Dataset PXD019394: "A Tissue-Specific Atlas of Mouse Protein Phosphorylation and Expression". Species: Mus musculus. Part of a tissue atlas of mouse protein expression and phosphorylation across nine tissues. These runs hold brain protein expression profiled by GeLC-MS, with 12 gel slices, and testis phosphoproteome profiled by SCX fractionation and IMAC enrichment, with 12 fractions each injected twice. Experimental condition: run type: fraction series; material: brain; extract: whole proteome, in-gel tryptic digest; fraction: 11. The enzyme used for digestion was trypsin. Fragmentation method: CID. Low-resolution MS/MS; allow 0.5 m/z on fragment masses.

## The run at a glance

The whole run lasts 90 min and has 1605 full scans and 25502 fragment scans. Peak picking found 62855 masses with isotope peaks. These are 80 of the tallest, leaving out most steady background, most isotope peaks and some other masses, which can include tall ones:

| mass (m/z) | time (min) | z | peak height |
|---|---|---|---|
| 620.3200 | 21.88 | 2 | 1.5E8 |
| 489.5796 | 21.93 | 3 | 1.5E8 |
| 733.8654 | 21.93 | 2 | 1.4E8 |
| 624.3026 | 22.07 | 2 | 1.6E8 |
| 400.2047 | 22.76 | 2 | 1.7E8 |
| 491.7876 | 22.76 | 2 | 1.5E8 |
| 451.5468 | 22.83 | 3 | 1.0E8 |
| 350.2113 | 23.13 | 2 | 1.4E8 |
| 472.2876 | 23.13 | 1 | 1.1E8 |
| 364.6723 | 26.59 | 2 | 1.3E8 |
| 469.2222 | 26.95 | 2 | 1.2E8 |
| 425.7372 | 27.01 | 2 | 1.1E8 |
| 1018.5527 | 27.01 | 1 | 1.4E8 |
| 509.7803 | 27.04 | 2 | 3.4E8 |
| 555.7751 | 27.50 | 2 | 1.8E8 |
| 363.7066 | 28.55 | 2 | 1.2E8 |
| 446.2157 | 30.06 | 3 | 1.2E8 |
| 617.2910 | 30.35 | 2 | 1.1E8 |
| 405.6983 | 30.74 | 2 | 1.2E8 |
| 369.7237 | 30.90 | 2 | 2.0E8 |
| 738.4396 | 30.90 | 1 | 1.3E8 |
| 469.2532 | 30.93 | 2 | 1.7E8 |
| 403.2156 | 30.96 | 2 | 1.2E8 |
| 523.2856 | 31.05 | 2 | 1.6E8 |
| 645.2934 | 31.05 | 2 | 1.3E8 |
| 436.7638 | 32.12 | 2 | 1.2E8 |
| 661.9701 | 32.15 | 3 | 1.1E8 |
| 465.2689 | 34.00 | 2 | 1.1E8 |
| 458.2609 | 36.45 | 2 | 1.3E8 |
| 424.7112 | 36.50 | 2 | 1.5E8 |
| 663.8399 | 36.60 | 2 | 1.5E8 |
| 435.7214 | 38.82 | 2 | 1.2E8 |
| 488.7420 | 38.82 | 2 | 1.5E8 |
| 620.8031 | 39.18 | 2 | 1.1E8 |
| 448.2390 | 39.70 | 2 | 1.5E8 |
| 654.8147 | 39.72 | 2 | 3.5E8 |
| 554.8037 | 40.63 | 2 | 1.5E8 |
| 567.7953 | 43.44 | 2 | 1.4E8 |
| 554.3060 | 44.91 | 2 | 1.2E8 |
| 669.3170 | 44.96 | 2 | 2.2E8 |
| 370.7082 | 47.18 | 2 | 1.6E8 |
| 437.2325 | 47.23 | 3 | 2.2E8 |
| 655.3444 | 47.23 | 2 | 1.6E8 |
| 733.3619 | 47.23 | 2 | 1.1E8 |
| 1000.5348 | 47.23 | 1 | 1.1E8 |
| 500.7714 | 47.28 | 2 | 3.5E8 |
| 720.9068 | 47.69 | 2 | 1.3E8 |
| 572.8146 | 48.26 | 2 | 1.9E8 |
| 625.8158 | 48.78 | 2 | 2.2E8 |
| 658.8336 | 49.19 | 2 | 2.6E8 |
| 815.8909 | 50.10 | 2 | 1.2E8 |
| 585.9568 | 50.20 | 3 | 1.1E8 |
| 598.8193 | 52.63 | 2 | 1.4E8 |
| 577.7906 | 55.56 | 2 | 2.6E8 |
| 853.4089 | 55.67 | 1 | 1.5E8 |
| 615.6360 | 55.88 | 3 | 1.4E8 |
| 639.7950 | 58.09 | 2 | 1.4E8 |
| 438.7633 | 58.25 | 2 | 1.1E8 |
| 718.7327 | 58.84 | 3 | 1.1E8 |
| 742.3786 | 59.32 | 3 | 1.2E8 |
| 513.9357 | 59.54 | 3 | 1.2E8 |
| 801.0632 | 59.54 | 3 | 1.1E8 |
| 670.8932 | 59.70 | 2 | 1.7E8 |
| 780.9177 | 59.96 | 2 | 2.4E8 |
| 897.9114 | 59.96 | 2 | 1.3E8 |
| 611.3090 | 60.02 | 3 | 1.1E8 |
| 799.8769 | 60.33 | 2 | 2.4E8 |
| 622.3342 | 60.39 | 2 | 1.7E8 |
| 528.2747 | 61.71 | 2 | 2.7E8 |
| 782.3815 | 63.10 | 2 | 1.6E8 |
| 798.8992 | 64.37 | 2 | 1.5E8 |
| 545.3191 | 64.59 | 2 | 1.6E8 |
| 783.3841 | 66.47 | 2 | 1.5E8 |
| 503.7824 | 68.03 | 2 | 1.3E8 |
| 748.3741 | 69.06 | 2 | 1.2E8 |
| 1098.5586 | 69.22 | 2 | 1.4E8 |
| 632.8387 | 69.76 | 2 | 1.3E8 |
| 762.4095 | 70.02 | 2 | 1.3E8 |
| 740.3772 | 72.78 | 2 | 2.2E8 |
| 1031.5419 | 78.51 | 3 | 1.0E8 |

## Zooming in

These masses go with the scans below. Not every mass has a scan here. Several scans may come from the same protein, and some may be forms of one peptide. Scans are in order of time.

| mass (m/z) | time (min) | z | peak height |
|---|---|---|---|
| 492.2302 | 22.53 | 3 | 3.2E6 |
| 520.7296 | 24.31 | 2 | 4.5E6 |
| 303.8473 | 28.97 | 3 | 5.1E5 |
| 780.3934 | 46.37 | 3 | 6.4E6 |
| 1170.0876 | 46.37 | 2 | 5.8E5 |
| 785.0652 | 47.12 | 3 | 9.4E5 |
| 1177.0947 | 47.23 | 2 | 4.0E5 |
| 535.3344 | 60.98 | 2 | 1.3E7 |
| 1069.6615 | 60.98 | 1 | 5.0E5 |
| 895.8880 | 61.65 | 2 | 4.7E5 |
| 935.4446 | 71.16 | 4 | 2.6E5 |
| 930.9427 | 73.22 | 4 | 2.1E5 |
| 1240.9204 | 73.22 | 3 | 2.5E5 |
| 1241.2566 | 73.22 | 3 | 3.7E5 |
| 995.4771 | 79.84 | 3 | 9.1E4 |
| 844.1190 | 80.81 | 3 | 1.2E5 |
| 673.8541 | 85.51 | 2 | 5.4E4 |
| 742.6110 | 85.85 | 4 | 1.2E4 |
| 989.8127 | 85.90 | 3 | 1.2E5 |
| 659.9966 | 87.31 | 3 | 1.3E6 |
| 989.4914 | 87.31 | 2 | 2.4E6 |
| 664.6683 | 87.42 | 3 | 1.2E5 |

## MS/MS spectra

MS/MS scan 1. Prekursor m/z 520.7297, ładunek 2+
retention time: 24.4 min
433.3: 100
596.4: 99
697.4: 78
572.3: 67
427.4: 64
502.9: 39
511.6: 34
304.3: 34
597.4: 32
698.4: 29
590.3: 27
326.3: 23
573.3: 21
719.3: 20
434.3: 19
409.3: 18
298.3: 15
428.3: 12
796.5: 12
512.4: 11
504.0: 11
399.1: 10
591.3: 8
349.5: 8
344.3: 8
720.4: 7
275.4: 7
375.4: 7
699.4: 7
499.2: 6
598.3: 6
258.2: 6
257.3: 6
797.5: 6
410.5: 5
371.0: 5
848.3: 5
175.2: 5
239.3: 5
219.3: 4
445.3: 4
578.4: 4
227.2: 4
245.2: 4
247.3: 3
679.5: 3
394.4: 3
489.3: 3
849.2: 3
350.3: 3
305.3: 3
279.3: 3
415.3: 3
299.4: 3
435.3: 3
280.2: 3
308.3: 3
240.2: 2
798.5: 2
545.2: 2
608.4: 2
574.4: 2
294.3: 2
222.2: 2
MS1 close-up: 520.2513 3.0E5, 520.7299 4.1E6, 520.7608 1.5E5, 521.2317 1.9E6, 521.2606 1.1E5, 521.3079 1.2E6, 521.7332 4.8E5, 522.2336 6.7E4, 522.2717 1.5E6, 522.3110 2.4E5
Fragment assignments: 175.2 -> y1+ +R | 304.3 -> y2+ +E | 433.3 -> y3+ +E | 596.4 -> y4+ +Y | 445.3 -> b4+ | 608.4 -> b5+ +Y | 415.3 -> y3-H2O+ | 578.4 -> y4-H2O+ | 427.4 -> b4-H2O+ | 590.3 -> b5-H2O+ | 719.3 -> b6-H2O+ | 848.3 -> b7-H2O+ | 511.6 -> precursor-H2O++ | 428.3 -> b4-H2O+ isotope | 434.3 -> y3+ isotope | 591.3 -> b5-H2O+ isotope | 597.4 -> y4+ isotope | 720.4 -> b6-H2O+ isotope | 849.2 -> b7-H2O+ isotope
Match: ELSDYEER (0.80)
Protein: Thyroid hormone receptor interactor 11 (Trip11, B2RY51), if the peptide is right

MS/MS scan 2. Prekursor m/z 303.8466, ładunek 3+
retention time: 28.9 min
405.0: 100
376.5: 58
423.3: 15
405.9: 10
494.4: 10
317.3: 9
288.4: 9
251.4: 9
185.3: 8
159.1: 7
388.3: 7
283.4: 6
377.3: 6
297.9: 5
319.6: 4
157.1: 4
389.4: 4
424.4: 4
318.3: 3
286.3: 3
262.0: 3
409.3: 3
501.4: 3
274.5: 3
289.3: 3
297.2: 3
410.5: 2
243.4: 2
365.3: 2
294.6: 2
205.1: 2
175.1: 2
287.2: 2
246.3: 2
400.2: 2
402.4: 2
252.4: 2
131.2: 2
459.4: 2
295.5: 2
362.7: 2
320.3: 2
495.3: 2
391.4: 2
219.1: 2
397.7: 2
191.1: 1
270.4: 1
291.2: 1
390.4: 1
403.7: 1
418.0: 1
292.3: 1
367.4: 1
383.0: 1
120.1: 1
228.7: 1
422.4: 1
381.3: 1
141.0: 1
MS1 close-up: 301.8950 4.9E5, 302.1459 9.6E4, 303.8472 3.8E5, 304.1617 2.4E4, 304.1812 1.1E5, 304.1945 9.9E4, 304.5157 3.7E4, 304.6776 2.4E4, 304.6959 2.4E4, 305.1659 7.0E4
Fragment assignments: 175.1 -> y1+ +R | 246.3 -> y2+ +A | 317.3 -> y3+ +A | 388.3 -> y4+ +A | 501.4 -> y5+ +L | 251.4 -> y5++ | 376.5 -> y7++ +LH | 405.0 -> y8++ +G | 159.1 -> b2+ +TG | 409.3 -> b4+ +LH | 288.4 -> b6-H2O++ | 131.2 -> a2+ | 494.4 -> a5+
Match: TGLHLAAAR (0.99)
Protein: Ankyrin repeat domain-containing protein 46 (Ankrd46, Q8BTZ5)

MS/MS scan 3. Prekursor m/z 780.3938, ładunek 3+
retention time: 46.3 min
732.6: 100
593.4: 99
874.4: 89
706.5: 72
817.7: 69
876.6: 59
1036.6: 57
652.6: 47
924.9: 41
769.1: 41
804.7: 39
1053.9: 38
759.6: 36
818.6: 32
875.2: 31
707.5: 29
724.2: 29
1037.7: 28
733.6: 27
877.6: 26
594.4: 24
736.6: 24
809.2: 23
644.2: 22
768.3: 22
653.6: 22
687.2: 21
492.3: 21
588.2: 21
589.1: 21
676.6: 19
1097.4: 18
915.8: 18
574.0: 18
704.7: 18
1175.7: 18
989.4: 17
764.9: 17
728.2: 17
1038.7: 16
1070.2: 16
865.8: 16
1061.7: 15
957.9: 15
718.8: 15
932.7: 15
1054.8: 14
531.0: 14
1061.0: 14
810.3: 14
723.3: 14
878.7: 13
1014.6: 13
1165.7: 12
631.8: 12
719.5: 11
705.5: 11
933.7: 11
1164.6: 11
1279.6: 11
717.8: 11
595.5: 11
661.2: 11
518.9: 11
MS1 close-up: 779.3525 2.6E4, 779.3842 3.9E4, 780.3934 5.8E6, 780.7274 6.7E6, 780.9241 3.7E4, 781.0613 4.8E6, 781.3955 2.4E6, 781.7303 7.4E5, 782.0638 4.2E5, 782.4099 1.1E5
Fragment assignments: 492.3 -> y4+ | 593.4 -> y5+ +T | 706.5 -> y6+ +I | 876.6 -> y8+ +VA | 1036.6 -> y9+ +C[+57.0215] | 518.9 -> y9++ | 1164.6 -> y10+ +Q | 704.7 -> y12++ +QD | 957.9 -> y16++ | 804.7 -> b7+ | 932.7 -> b8+ +Q | 531.0 -> b9++ +Q | 1175.7 -> b10+ +D | 652.6 -> b11++ +Q | 732.6 -> b12++ +C[+57.0215] | 817.7 -> b14++ +VA | 874.4 -> b15++ +I | 924.9 -> b16++ +T | 989.4 -> b17++ +E | 1053.9 -> b18++ +E | 1097.4 -> b19++ +S | 676.6 -> b6+ or y17+++ | 594.4 -> y5+ isotope | 707.5 -> y6+ isotope | 877.6 -> y8+ isotope | 933.7 -> b8+ isotope | 1037.7 -> y9+ isotope
Match: LAQIHIQQQDQC[+57.0215]VAITEESK (0.99)
Protein: Dynactin subunit 3 (Dctn3, Q9Z0Y1)

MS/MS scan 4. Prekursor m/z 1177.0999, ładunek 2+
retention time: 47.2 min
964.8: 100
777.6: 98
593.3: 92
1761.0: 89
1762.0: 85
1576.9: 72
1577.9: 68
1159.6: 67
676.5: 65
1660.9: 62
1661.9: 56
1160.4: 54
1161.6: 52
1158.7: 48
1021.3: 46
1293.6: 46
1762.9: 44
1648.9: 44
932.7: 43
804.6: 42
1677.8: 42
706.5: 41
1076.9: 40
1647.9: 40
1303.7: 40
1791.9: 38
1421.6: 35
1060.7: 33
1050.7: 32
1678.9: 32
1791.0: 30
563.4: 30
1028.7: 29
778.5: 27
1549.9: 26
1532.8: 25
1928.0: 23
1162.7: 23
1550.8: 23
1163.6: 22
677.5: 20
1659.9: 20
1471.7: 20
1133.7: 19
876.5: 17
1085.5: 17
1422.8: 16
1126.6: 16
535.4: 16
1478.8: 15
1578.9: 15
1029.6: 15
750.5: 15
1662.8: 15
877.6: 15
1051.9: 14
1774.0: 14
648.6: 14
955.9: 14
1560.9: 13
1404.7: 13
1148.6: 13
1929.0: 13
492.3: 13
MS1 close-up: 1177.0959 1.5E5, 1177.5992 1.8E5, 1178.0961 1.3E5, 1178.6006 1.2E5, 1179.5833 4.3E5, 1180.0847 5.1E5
Compared with scan 3, this peptide measures about 14.03 Da heavier. Recurring here: scan 3's b7+, b8+, y4+, y5+, y6+ and y8+. Moved by the same mass, divided by the ion's charge: scan 3's y9+ to 1050.7, y16++ to 964.8.
Fragment assignments: 492.3 -> y4+ | 593.3 -> y5+ +T | 706.5 -> y6+ +I | 777.6 -> y7+ +A | 876.5 -> y8+ +V | 1050.7 -> y9+ +C[+71.0371] | 1293.6 -> y11+ +DQ | 1421.6 -> y12+ +Q | 1549.9 -> y13+ +Q | 1677.8 -> y14+ +Q | 1791.0 -> y15+ +I | 1928.0 -> y16+ +H | 964.8 -> y16++ | 1021.3 -> y17++ +I | 563.4 -> b5+ | 676.5 -> b6+ +I | 804.6 -> b7+ +Q | 932.7 -> b8+ +Q | 1060.7 -> b9+ +Q | 1303.7 -> b11+ +DQ | 1576.9 -> b13+ +C[+71.0371]V | 1647.9 -> b14+ +A | 1761.0 -> b15+ +I | 1404.7 -> y12-NH3+ | 1532.8 -> y13-NH3+ | 1659.9 -> y14-H2O+ | 535.4 -> a5+ | 648.6 -> a6+ | 677.5 -> b6+ isotope | 778.5 -> y7+ isotope | 1422.8 -> y12+ isotope | 1550.8 -> y13+ isotope | 1577.9 -> b13+ isotope | 1648.9 -> b14+ isotope | 1678.9 -> y14+ isotope | 1762.0 -> b15+ isotope | 1791.9 -> y15+ isotope | 1929.0 -> y16+ isotope
Match: LAQIHIQQQDQC[+71.0371]VAITEESK (0.90)
Protein: Dynactin subunit 3 (Dctn3, Q9Z0Y1)

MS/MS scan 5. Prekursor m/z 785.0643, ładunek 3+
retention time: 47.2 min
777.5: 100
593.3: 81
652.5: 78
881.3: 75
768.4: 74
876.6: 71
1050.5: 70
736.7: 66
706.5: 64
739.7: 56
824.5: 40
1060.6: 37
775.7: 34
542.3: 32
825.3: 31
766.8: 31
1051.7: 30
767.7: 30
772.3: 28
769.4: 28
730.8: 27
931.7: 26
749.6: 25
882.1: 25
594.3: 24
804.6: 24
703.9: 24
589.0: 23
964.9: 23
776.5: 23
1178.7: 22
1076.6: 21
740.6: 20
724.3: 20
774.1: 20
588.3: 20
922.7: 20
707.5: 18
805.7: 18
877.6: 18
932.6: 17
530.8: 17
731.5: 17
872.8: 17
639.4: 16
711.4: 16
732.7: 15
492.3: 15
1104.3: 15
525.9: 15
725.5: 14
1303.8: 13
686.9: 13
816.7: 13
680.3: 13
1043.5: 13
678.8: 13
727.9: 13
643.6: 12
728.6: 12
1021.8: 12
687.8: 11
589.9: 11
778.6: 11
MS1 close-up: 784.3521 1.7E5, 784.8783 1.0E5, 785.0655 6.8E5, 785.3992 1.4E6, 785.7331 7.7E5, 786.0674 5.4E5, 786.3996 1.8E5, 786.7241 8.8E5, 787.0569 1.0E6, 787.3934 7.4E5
Same neutral mass as scan 4, at another charge and at about the same time. Shared peaks include scan 4's b11+, y4+, y5+, y6+, y7+, y8+, y9+ and y16++.
Fragment assignments: 492.3 -> y4+ | 593.3 -> y5+ +T | 706.5 -> y6+ +I | 777.5 -> y7+ +A | 876.6 -> y8+ +V | 1050.5 -> y9+ +C[+71.0371] | 525.9 -> y9++ | 1178.7 -> y10+ +Q | 711.4 -> y12++ +QD | 775.7 -> y13++ +Q | 964.9 -> y16++ +HIQ | 804.6 -> b7+ | 530.8 -> b9++ +QQ | 588.3 -> b10++ +D | 1303.8 -> b11+ +Q | 652.5 -> b11++ | 739.7 -> b12++ +C[+71.0371] | 824.5 -> b14++ +VA | 881.3 -> b15++ +I | 931.7 -> b16++ +T | 1104.3 -> b19++ +EES | 922.7 -> b16-H2O++ | 643.6 -> b11-H2O++ or y16+++ | 1060.6 -> b9+ or b18++ | 594.3 -> y5+ isotope | 707.5 -> y6+ isotope | 778.6 -> y7+ isotope | 877.6 -> y8+ isotope | 1051.7 -> y9+ isotope
Match: LAQIHIQQQDQC[+71.0371]VAITEESK (0.90)
Protein: Dynactin subunit 3 (Dctn3, Q9Z0Y1)

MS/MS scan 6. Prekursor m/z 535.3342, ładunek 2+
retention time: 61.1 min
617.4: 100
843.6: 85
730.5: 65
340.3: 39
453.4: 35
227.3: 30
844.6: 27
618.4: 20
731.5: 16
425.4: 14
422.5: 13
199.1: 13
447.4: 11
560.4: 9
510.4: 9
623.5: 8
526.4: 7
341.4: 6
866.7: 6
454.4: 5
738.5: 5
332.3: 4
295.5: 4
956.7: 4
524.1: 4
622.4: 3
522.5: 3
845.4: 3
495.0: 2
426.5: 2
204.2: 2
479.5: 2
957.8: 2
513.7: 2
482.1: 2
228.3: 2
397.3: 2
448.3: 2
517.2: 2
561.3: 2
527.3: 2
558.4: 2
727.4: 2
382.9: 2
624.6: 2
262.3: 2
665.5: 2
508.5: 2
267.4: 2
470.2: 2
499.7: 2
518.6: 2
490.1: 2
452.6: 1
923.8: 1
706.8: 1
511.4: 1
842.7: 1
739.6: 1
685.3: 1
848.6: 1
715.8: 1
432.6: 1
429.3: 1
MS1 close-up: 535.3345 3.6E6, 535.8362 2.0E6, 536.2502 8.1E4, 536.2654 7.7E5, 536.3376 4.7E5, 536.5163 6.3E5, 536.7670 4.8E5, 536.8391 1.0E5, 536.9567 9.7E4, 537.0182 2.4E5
Fragment assignments: 204.2 -> y2+ +GK | 332.3 -> y4+ +GA | 447.4 -> y5+ +D | 560.4 -> y6+ +L | 617.4 -> y7+ +G | 730.5 -> y8+ +L | 843.6 -> y9+ +I | 422.5 -> y9++ | 956.7 -> y10+ +L | 227.3 -> b2+ +IL | 340.3 -> b3+ +I | 453.4 -> b4+ +L | 510.4 -> b5+ +G | 623.5 -> b6+ +L | 738.5 -> b7+ +D | 866.7 -> b9+ +GA | 425.4 -> a4+ | 526.4 -> precursor-H2O++ | 448.3 -> y5+ isotope | 454.4 -> b4+ isotope | 511.4 -> b5+ isotope | 561.3 -> y6+ isotope | 618.4 -> y7+ isotope | 624.6 -> b6+ isotope | 731.5 -> y8+ isotope | 739.6 -> b7+ isotope | 844.6 -> y9+ isotope | 957.8 -> y10+ isotope
Match: ILILGLDGAGK (0.99)
Protein: ADP-ribosylation factor-like protein 1 (Arl1, P61211)

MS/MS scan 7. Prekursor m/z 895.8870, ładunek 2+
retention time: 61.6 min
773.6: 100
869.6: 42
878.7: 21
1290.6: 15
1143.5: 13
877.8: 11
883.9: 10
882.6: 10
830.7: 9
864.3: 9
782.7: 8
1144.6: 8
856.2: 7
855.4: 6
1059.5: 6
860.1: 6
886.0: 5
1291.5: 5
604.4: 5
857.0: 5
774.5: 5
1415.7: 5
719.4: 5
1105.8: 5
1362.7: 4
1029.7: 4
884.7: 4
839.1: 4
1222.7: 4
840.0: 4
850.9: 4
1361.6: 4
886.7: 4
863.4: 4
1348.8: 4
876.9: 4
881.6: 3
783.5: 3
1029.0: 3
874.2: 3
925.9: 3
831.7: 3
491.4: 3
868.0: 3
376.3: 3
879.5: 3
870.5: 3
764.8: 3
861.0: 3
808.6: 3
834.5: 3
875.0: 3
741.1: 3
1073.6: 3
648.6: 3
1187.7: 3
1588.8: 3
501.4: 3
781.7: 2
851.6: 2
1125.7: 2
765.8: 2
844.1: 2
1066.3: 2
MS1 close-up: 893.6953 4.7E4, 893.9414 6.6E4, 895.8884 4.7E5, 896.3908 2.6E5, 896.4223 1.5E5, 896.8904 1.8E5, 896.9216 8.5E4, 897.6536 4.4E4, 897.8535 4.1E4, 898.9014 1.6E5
Fragment assignments: 376.3 -> y4+ | 491.4 -> y5+ +D | 604.4 -> y6+ +L | 719.4 -> y7+ +D | 882.6 -> y8+ +Y | 1143.5 -> y10+ +NM[+15.9949] | 782.7 -> y13++ +WAY | 648.6 -> b5+ | 1187.7 -> b9+ | 1415.7 -> b11+ +LD | 773.6 -> y13-H2O++ | 830.7 -> y14-H2O++ | 1144.6 -> y10+ isotope
Match: LNWAYNM[+15.9949]YDLDGDGK (0.99)
Protein: a variant or close relative of Visinin-like protein 1 (Vsnl1, P62761)

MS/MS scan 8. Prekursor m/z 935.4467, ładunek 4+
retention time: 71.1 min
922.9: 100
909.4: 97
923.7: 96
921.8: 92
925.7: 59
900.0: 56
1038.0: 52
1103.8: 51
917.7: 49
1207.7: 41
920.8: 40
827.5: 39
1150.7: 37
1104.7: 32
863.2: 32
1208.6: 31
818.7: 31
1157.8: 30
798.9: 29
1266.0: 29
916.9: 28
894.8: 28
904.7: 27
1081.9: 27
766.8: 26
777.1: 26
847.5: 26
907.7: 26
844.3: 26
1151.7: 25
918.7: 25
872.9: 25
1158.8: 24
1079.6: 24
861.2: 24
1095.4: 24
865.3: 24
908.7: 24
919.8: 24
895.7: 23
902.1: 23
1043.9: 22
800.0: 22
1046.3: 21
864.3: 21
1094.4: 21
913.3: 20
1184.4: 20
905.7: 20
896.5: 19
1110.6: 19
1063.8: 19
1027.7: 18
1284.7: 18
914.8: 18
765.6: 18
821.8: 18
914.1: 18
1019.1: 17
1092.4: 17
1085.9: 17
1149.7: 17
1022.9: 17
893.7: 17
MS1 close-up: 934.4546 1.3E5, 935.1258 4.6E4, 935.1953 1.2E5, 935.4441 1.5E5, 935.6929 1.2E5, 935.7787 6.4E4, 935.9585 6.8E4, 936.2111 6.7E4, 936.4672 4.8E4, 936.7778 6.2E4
Fragment assignments: 765.6 -> y7+ | 894.8 -> y8+ +E | 1079.6 -> y10+ +QG | 1092.4 -> y20++ | 904.7 -> b8+ | 1103.8 -> b20++ | 1207.7 -> y11+ or b11+ | 1266.0 -> y23++ or b23++ | 905.7 -> b8+ isotope
Match: LETMQTAESESAM[+15.9949]ESHSLLNPNLQQGEGVLSSFR at M+2 (0.15) / LETM[+15.9949]QTAESESAMESHSLLNPNLQQGEGVLSSFR at M+2 (0.15)
The doubt is over which residue is modified.
Protein: Ankyrin repeat domain-containing protein 46 (Ankrd46, Q8BTZ5), if the peptide is right

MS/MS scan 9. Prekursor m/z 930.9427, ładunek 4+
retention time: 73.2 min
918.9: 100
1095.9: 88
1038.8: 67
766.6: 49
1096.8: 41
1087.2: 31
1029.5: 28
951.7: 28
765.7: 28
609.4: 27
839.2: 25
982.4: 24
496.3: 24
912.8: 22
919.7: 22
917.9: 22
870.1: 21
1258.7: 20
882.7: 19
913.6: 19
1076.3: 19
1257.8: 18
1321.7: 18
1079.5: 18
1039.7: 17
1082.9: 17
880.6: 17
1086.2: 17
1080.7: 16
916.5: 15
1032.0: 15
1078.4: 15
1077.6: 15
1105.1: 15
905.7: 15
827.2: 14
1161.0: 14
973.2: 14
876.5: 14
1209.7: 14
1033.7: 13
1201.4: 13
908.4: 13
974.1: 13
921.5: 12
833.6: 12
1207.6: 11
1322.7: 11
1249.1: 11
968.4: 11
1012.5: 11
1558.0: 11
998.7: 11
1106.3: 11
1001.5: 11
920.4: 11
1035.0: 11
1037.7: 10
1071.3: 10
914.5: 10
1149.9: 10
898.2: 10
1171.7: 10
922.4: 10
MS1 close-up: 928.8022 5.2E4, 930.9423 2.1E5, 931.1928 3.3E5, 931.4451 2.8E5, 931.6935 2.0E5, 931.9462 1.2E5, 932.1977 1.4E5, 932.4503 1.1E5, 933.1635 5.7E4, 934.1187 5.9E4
Fragment assignments: 496.3 -> y4+ | 609.4 -> y5+ +L | 951.7 -> y9+ | 1079.5 -> y10+ +Q | 766.6 -> y14++ | 1038.8 -> b19++ | 1095.9 -> b20++ +N | 1201.4 -> b22++ +PN | 1321.7 -> b24++ +LQ | 916.5 -> b17-H2O++ | 973.2 -> b18-H2O++ | 1029.5 -> b19-H2O++ | 876.5 -> y8-H2O+ or a8+ | 1207.6 -> b11+ or y11+ | 1257.8 -> b23++ or y23++
Match: LETMQTAESESAMESHSLLNPNLQQGEGVLSSFR (0.90)
Protein: Ankyrin repeat domain-containing protein 46 (Ankrd46, Q8BTZ5)

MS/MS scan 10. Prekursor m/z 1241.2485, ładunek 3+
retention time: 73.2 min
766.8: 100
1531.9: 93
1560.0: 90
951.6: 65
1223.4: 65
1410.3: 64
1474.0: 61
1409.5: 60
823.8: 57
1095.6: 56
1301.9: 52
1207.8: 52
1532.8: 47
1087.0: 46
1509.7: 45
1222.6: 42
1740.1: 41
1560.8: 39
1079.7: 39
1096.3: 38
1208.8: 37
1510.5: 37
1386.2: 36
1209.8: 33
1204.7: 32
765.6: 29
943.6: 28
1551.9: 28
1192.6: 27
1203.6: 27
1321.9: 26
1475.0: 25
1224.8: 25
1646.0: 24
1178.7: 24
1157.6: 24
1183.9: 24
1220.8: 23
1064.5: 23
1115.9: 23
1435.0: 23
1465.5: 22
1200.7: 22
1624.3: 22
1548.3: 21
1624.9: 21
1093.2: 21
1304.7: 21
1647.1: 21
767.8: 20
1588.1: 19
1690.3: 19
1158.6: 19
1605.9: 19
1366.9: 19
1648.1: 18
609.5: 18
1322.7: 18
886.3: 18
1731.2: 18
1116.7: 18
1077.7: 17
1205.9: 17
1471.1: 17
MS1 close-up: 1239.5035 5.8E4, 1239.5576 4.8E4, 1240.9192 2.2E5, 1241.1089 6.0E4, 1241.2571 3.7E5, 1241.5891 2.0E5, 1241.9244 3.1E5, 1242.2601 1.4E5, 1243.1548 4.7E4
Fragment assignments: 609.5 -> y5+ | 765.6 -> y7+ +GV | 951.6 -> y9+ +GE | 1079.7 -> y10+ +Q | 1207.8 -> y11+ +Q | 1222.6 -> y22++ | 1301.9 -> y24++ +SA | 1509.7 -> y28++ | 1624.3 -> y30++ +QT | 1203.6 -> y33+++ +ETM | 1095.6 -> b20++ | 1386.2 -> b25++ | 1465.5 -> y27-H2O++ | 1192.6 -> b22-H2O++ | 1548.3 -> b29-H2O++ | 1409.5 -> b13+ or y26++ | 1208.8 -> y11+ isotope
Match: LETMQTAESESAMESHSLLNPN[+0.9840]LQQGEGVLSSFR (0.40) / LETMQTAESESAMESHSLLNPNLQ[+0.9840]QGEGVLSSFR (0.30) / LETMQTAESESAMESHSLLN[+0.9840]PNLQQGEGVLSSFR (0.10)
The doubt is over which residue is modified.
Protein: Ankyrin repeat domain-containing protein 46 (Ankrd46, Q8BTZ5)

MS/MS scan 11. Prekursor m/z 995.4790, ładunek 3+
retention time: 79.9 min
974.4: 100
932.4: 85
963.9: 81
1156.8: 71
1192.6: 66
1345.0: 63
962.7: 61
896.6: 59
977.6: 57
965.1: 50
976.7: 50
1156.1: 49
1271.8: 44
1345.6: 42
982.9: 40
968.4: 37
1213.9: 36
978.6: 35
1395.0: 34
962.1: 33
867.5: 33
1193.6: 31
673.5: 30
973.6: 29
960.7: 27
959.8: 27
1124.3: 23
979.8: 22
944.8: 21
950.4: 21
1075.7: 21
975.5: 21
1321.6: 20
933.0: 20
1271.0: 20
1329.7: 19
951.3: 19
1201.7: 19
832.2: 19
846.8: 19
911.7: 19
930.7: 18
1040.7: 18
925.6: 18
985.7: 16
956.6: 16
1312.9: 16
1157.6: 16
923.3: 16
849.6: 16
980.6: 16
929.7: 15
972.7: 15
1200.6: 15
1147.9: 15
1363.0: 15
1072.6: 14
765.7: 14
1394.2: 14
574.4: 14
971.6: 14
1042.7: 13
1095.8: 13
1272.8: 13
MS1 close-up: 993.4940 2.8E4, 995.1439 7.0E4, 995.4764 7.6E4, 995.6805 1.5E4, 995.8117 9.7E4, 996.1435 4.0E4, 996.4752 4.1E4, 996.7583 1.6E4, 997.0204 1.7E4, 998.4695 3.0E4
Fragment assignments: 1192.6 -> y11+ | 1321.6 -> y12+ +E | 950.4 -> y17++ | 1156.1 -> y21++ | 1213.9 -> y22++ +D | 1271.0 -> y23++ +D | 1345.0 -> y24++ +F | 1394.2 -> y25++ +V | 673.5 -> b6+ | 832.2 -> b15++ | 896.6 -> b16++ +E | 1075.7 -> b19++ +PTC[+57.0215] | 1193.6 -> y11+ isotope
Match: VPVFDDPAEDLLTHLEPTC[+57.0215]AAM[+15.9949]EAAVR at M+1 (0.85)
Protein: Dual specificity phosphatase 28 (Dusp28, Q8BTR5)

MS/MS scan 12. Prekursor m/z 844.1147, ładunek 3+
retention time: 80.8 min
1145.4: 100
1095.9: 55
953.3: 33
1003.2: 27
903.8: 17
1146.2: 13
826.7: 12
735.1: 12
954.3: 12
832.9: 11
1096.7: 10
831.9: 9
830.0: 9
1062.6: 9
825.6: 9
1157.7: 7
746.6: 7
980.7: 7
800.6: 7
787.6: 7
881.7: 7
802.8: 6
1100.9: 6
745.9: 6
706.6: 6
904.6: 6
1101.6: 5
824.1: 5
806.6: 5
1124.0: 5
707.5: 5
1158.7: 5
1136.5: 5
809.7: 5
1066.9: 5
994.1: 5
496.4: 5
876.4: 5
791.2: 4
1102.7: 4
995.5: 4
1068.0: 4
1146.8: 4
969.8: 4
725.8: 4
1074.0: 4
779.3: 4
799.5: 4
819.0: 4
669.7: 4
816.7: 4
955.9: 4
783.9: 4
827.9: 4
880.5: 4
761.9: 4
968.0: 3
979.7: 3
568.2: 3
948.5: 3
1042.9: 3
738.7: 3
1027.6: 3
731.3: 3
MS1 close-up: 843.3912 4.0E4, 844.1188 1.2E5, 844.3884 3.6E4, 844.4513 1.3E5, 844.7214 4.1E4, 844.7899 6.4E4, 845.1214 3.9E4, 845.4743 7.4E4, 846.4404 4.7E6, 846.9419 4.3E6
Fragment assignments: no assignments
Match: no reliable match

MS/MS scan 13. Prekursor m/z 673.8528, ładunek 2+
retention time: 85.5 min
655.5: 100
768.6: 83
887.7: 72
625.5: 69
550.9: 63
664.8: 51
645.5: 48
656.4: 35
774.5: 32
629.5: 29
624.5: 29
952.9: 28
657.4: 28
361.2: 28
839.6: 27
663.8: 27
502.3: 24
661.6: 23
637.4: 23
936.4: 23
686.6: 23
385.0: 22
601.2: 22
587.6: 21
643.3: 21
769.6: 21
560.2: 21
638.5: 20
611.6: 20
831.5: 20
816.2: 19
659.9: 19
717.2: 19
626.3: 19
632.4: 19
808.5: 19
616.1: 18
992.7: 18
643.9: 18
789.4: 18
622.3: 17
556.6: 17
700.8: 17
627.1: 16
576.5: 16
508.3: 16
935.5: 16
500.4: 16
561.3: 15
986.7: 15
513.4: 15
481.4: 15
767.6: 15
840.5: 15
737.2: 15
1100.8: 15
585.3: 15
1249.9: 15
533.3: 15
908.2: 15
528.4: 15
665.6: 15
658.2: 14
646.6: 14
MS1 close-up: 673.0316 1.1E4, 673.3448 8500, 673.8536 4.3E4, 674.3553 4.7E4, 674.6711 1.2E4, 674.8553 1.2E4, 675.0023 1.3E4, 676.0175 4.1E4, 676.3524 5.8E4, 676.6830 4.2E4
Fragment assignments: 508.3 -> y3+ +FWR | 645.5 -> y4+ +H | 774.5 -> y5+ +E | 887.7 -> y6+ +I | 1100.8 -> y8+ +NV | 550.9 -> y8++ | 624.5 -> y9++ +F | 839.6 -> b7+ | 361.2 -> y2+ or b3+ | 986.7 -> y7+ or b8+ | 664.8 -> precursor-H2O++ | 646.6 -> y4+ isotope | 840.5 -> b7+ isotope
Match: VFNVIEHFWR (0.99)
Protein: Synaptosomal-associated protein 47 (Snap47, Q8R570)

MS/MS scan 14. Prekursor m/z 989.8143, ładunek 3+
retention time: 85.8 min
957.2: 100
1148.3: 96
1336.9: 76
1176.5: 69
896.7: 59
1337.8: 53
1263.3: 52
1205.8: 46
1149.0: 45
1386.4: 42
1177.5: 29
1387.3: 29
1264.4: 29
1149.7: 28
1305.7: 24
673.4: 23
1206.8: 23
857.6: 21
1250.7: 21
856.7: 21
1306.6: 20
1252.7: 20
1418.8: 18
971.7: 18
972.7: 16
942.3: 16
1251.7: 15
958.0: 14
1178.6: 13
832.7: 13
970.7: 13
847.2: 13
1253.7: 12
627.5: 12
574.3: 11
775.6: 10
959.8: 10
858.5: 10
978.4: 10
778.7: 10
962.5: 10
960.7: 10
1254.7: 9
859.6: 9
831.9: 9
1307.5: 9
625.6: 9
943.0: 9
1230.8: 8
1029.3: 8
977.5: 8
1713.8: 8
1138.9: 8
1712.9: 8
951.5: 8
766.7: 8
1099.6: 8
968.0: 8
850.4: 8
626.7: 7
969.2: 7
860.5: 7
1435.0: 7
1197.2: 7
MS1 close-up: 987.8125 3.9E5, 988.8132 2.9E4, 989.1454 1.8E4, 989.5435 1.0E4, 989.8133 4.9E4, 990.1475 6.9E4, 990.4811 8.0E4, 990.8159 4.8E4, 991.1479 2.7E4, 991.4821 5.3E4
Fragment assignments: 978.4 -> y9+ | 1176.5 -> y11+ +PT | 1305.7 -> y12+ +E | 1418.8 -> y13+ +L | 778.7 -> y14++ +H | 942.3 -> y17++ +LLT | 1099.6 -> y20++ +AED | 1148.3 -> y21++ +P | 1205.8 -> y22++ +D | 1263.3 -> y23++ +D | 1336.9 -> y24++ +F | 1386.4 -> y25++ +V | 1435.0 -> y26++ +P | 957.2 -> y26+++ | 673.4 -> b6+ | 970.7 -> b9+ +PAE | 775.6 -> b14++ | 831.9 -> b15++ +L | 896.7 -> b16++ +E | 766.7 -> b14-H2O++ | 1177.5 -> y11+ isotope | 1306.6 -> y12+ isotope
Match: VPVFDDPAEDLLTHLEPTC[+57.0215]AAMEAAVR (0.99)
Protein: Dual specificity phosphatase 28 (Dusp28, Q8BTR5)

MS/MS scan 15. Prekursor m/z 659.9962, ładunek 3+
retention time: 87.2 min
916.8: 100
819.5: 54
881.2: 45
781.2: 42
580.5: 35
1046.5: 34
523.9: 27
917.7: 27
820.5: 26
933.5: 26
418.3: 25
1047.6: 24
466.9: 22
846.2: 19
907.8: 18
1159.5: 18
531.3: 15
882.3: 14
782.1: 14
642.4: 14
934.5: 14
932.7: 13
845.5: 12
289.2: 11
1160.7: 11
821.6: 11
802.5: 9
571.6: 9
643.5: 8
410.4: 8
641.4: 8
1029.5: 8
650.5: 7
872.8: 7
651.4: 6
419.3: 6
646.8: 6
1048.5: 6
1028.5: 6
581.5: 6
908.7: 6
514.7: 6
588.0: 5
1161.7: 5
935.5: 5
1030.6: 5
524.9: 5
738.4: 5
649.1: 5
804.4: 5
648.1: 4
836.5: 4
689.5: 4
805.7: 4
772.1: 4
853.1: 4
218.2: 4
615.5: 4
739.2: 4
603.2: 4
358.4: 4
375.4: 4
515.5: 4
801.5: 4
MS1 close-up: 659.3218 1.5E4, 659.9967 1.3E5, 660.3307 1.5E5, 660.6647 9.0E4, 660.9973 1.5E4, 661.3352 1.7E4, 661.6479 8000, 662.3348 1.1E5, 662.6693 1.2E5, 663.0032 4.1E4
Fragment assignments: 218.2 -> y2+ +AK | 289.2 -> y3+ +A | 418.3 -> y4+ +E | 531.3 -> y5+ +L | 819.5 -> y7+ +C[+57.0215]Q | 410.4 -> y7++ | 932.7 -> y8+ +L | 466.9 -> y8++ | 588.0 -> y10++ +EL | 738.4 -> y12++ +WD | 375.4 -> b3+ +QFV | 689.5 -> b5+ +QW | 804.4 -> b6+ +D | 933.5 -> b7+ +E | 1046.5 -> b8+ +L | 1159.5 -> b9+ +L | 580.5 -> b9++ | 781.2 -> b12++ +C[+57.0215]QL | 845.5 -> b13++ +E | 881.2 -> b14++ +A | 916.8 -> b15++ +A | 641.4 -> y6-H2O+ | 642.4 -> y6-NH3+ | 801.5 -> y7-H2O+ | 1029.5 -> b8-NH3+ | 571.6 -> b9-H2O++ | 836.5 -> b13-H2O++ | 802.5 -> y13++ or y7-NH3+ | 419.3 -> y4+ isotope | 820.5 -> y7+ isotope | 934.5 -> b7+ isotope | 1030.6 -> b8-NH3+ isotope | 1047.6 -> b8+ isotope | 1160.7 -> b9+ isotope
Match: QFVQWDELLC[+57.0215]QLEAAK (0.99)
Protein: Dynactin subunit 3 (Dctn3, Q9Z0Y1)

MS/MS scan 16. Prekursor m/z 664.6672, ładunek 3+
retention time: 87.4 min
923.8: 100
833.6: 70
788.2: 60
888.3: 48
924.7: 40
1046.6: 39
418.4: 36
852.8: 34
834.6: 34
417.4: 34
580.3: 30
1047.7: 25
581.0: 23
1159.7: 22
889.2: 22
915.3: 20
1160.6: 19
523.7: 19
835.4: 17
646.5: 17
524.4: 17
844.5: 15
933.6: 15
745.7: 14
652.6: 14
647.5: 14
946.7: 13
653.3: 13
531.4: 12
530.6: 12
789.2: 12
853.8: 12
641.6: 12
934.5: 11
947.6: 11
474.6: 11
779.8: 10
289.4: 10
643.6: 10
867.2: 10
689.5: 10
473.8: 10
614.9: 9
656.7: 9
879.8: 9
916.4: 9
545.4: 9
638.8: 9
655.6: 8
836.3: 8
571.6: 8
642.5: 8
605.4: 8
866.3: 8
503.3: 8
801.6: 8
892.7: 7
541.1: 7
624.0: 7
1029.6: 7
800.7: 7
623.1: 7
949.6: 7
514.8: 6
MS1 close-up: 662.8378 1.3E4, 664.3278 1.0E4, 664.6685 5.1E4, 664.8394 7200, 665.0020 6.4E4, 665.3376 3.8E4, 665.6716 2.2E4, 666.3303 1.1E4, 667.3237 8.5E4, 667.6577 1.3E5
Compared with scan 15, this peptide measures about 14.01 Da heavier. Recurring here: scan 15's b5+, b7+, b8+, b9+, b9++, y3+, y4+ and y5+. Shifted by that mass, divided by the ion's charge: that scan's b12++ to 788.2, b13++ to 852.8, b14++ to 888.3, b15++ to 923.8, y7+ to 833.6.
Fragment assignments: 289.4 -> y3+ +AAK | 418.4 -> y4+ +E | 531.4 -> y5+ +L | 833.6 -> y7+ +C[+71.0371]Q | 417.4 -> y7++ | 946.7 -> y8+ +L | 473.8 -> y8++ | 530.6 -> y9++ +L | 652.6 -> y11++ +DE | 745.7 -> y12++ +W | 503.3 -> b4+ | 689.5 -> b5+ +W | 933.6 -> b7+ +DE | 1046.6 -> b8+ +L | 1159.7 -> b9+ +L | 580.3 -> b9++ | 788.2 -> b12++ +C[+71.0371]QL | 852.8 -> b13++ +E | 888.3 -> b14++ +A | 923.8 -> b15++ +A | 643.6 -> y11-H2O++ | 800.7 -> y13-H2O++ | 1029.6 -> b8-NH3+ | 571.6 -> b9-H2O++ | 834.6 -> y7+ isotope | 934.5 -> b7+ isotope | 1047.7 -> b8+ isotope | 1160.6 -> b9+ isotope
Match: QFVQWDELLC[+71.0371]QLEAAK (0.75)
Protein: Dynactin subunit 3 (Dctn3, Q9Z0Y1), if the peptide is right

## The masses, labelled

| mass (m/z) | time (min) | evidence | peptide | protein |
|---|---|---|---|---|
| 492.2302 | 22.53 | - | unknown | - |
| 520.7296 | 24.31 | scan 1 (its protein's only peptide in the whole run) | ELSDYEER (uncertain) | Trip11, if the peptide is right (rests on one peptide) |
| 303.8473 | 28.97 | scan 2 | TGLHLAAAR | Ankrd46 |
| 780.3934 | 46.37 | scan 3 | LAQIHIQQQDQC[+57.0215]VAITEESK | Dctn3 |
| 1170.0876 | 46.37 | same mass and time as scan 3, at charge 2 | LAQIHIQQQDQC[+57.0215]VAITEESK | Dctn3 |
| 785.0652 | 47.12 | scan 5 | LAQIHIQQQDQC[+71.0371]VAITEESK | Dctn3 |
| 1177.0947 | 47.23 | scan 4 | LAQIHIQQQDQC[+71.0371]VAITEESK | Dctn3 |
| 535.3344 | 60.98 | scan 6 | ILILGLDGAGK | Arl1 |
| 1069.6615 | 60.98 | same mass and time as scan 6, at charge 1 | ILILGLDGAGK | Arl1 |
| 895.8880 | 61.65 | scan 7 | LNWAYNM[+15.9949]YDLDGDGK | a variant or close relative of Vsnl1 |
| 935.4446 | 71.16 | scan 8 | LETMQTAESESAM[+15.9949]ESHSLLNPNLQQGEGVLSSFR at M+2 (only a guess) | Ankrd46, if the peptide is right |
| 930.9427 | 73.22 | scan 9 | LETMQTAESESAMESHSLLNPNLQQGEGVLSSFR | Ankrd46 |
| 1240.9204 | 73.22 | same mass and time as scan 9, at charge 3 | LETMQTAESESAMESHSLLNPNLQQGEGVLSSFR | Ankrd46 |
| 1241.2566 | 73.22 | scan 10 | LETMQTAESESAMESHSLLNPN[+0.9840]LQQGEGVLSSFR (site uncertain) | Ankrd46 |
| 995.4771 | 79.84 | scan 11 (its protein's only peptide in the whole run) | VPVFDDPAEDLLTHLEPTC[+57.0215]AAM[+15.9949]EAAVR at M+1 | Dusp28 (rests on one peptide) |
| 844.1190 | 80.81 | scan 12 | unknown | - |
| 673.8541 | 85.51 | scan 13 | VFNVIEHFWR | Snap47 |
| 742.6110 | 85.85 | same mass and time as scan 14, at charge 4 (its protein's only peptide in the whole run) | VPVFDDPAEDLLTHLEPTC[+57.0215]AAMEAAVR | Dusp28 (rests on one peptide) |
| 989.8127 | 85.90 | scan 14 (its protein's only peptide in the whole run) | VPVFDDPAEDLLTHLEPTC[+57.0215]AAMEAAVR | Dusp28 (rests on one peptide) |
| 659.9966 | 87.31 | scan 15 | QFVQWDELLC[+57.0215]QLEAAK | Dctn3 |
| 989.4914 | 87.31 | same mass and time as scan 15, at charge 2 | QFVQWDELLC[+57.0215]QLEAAK | Dctn3 |
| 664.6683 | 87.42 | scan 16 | QFVQWDELLC[+71.0371]QLEAAK (uncertain) | Dctn3, if the peptide is right |

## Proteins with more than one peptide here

- Scans 2, 9 and 10: 2 peptides of Ankyrin repeat domain-containing protein 46 (Ankrd46, Q8BTZ5). These scans cover residues 47-55 and 147-180 of its 228 residues. Scan 8 may belong here too.
- Scans 3, 4, 5 and 15: 2 peptides of Dynactin subunit 3 (Dctn3, Q9Z0Y1). These scans cover residues 129-148 and 164-179 of its 186 residues. Scan 16 may belong here too.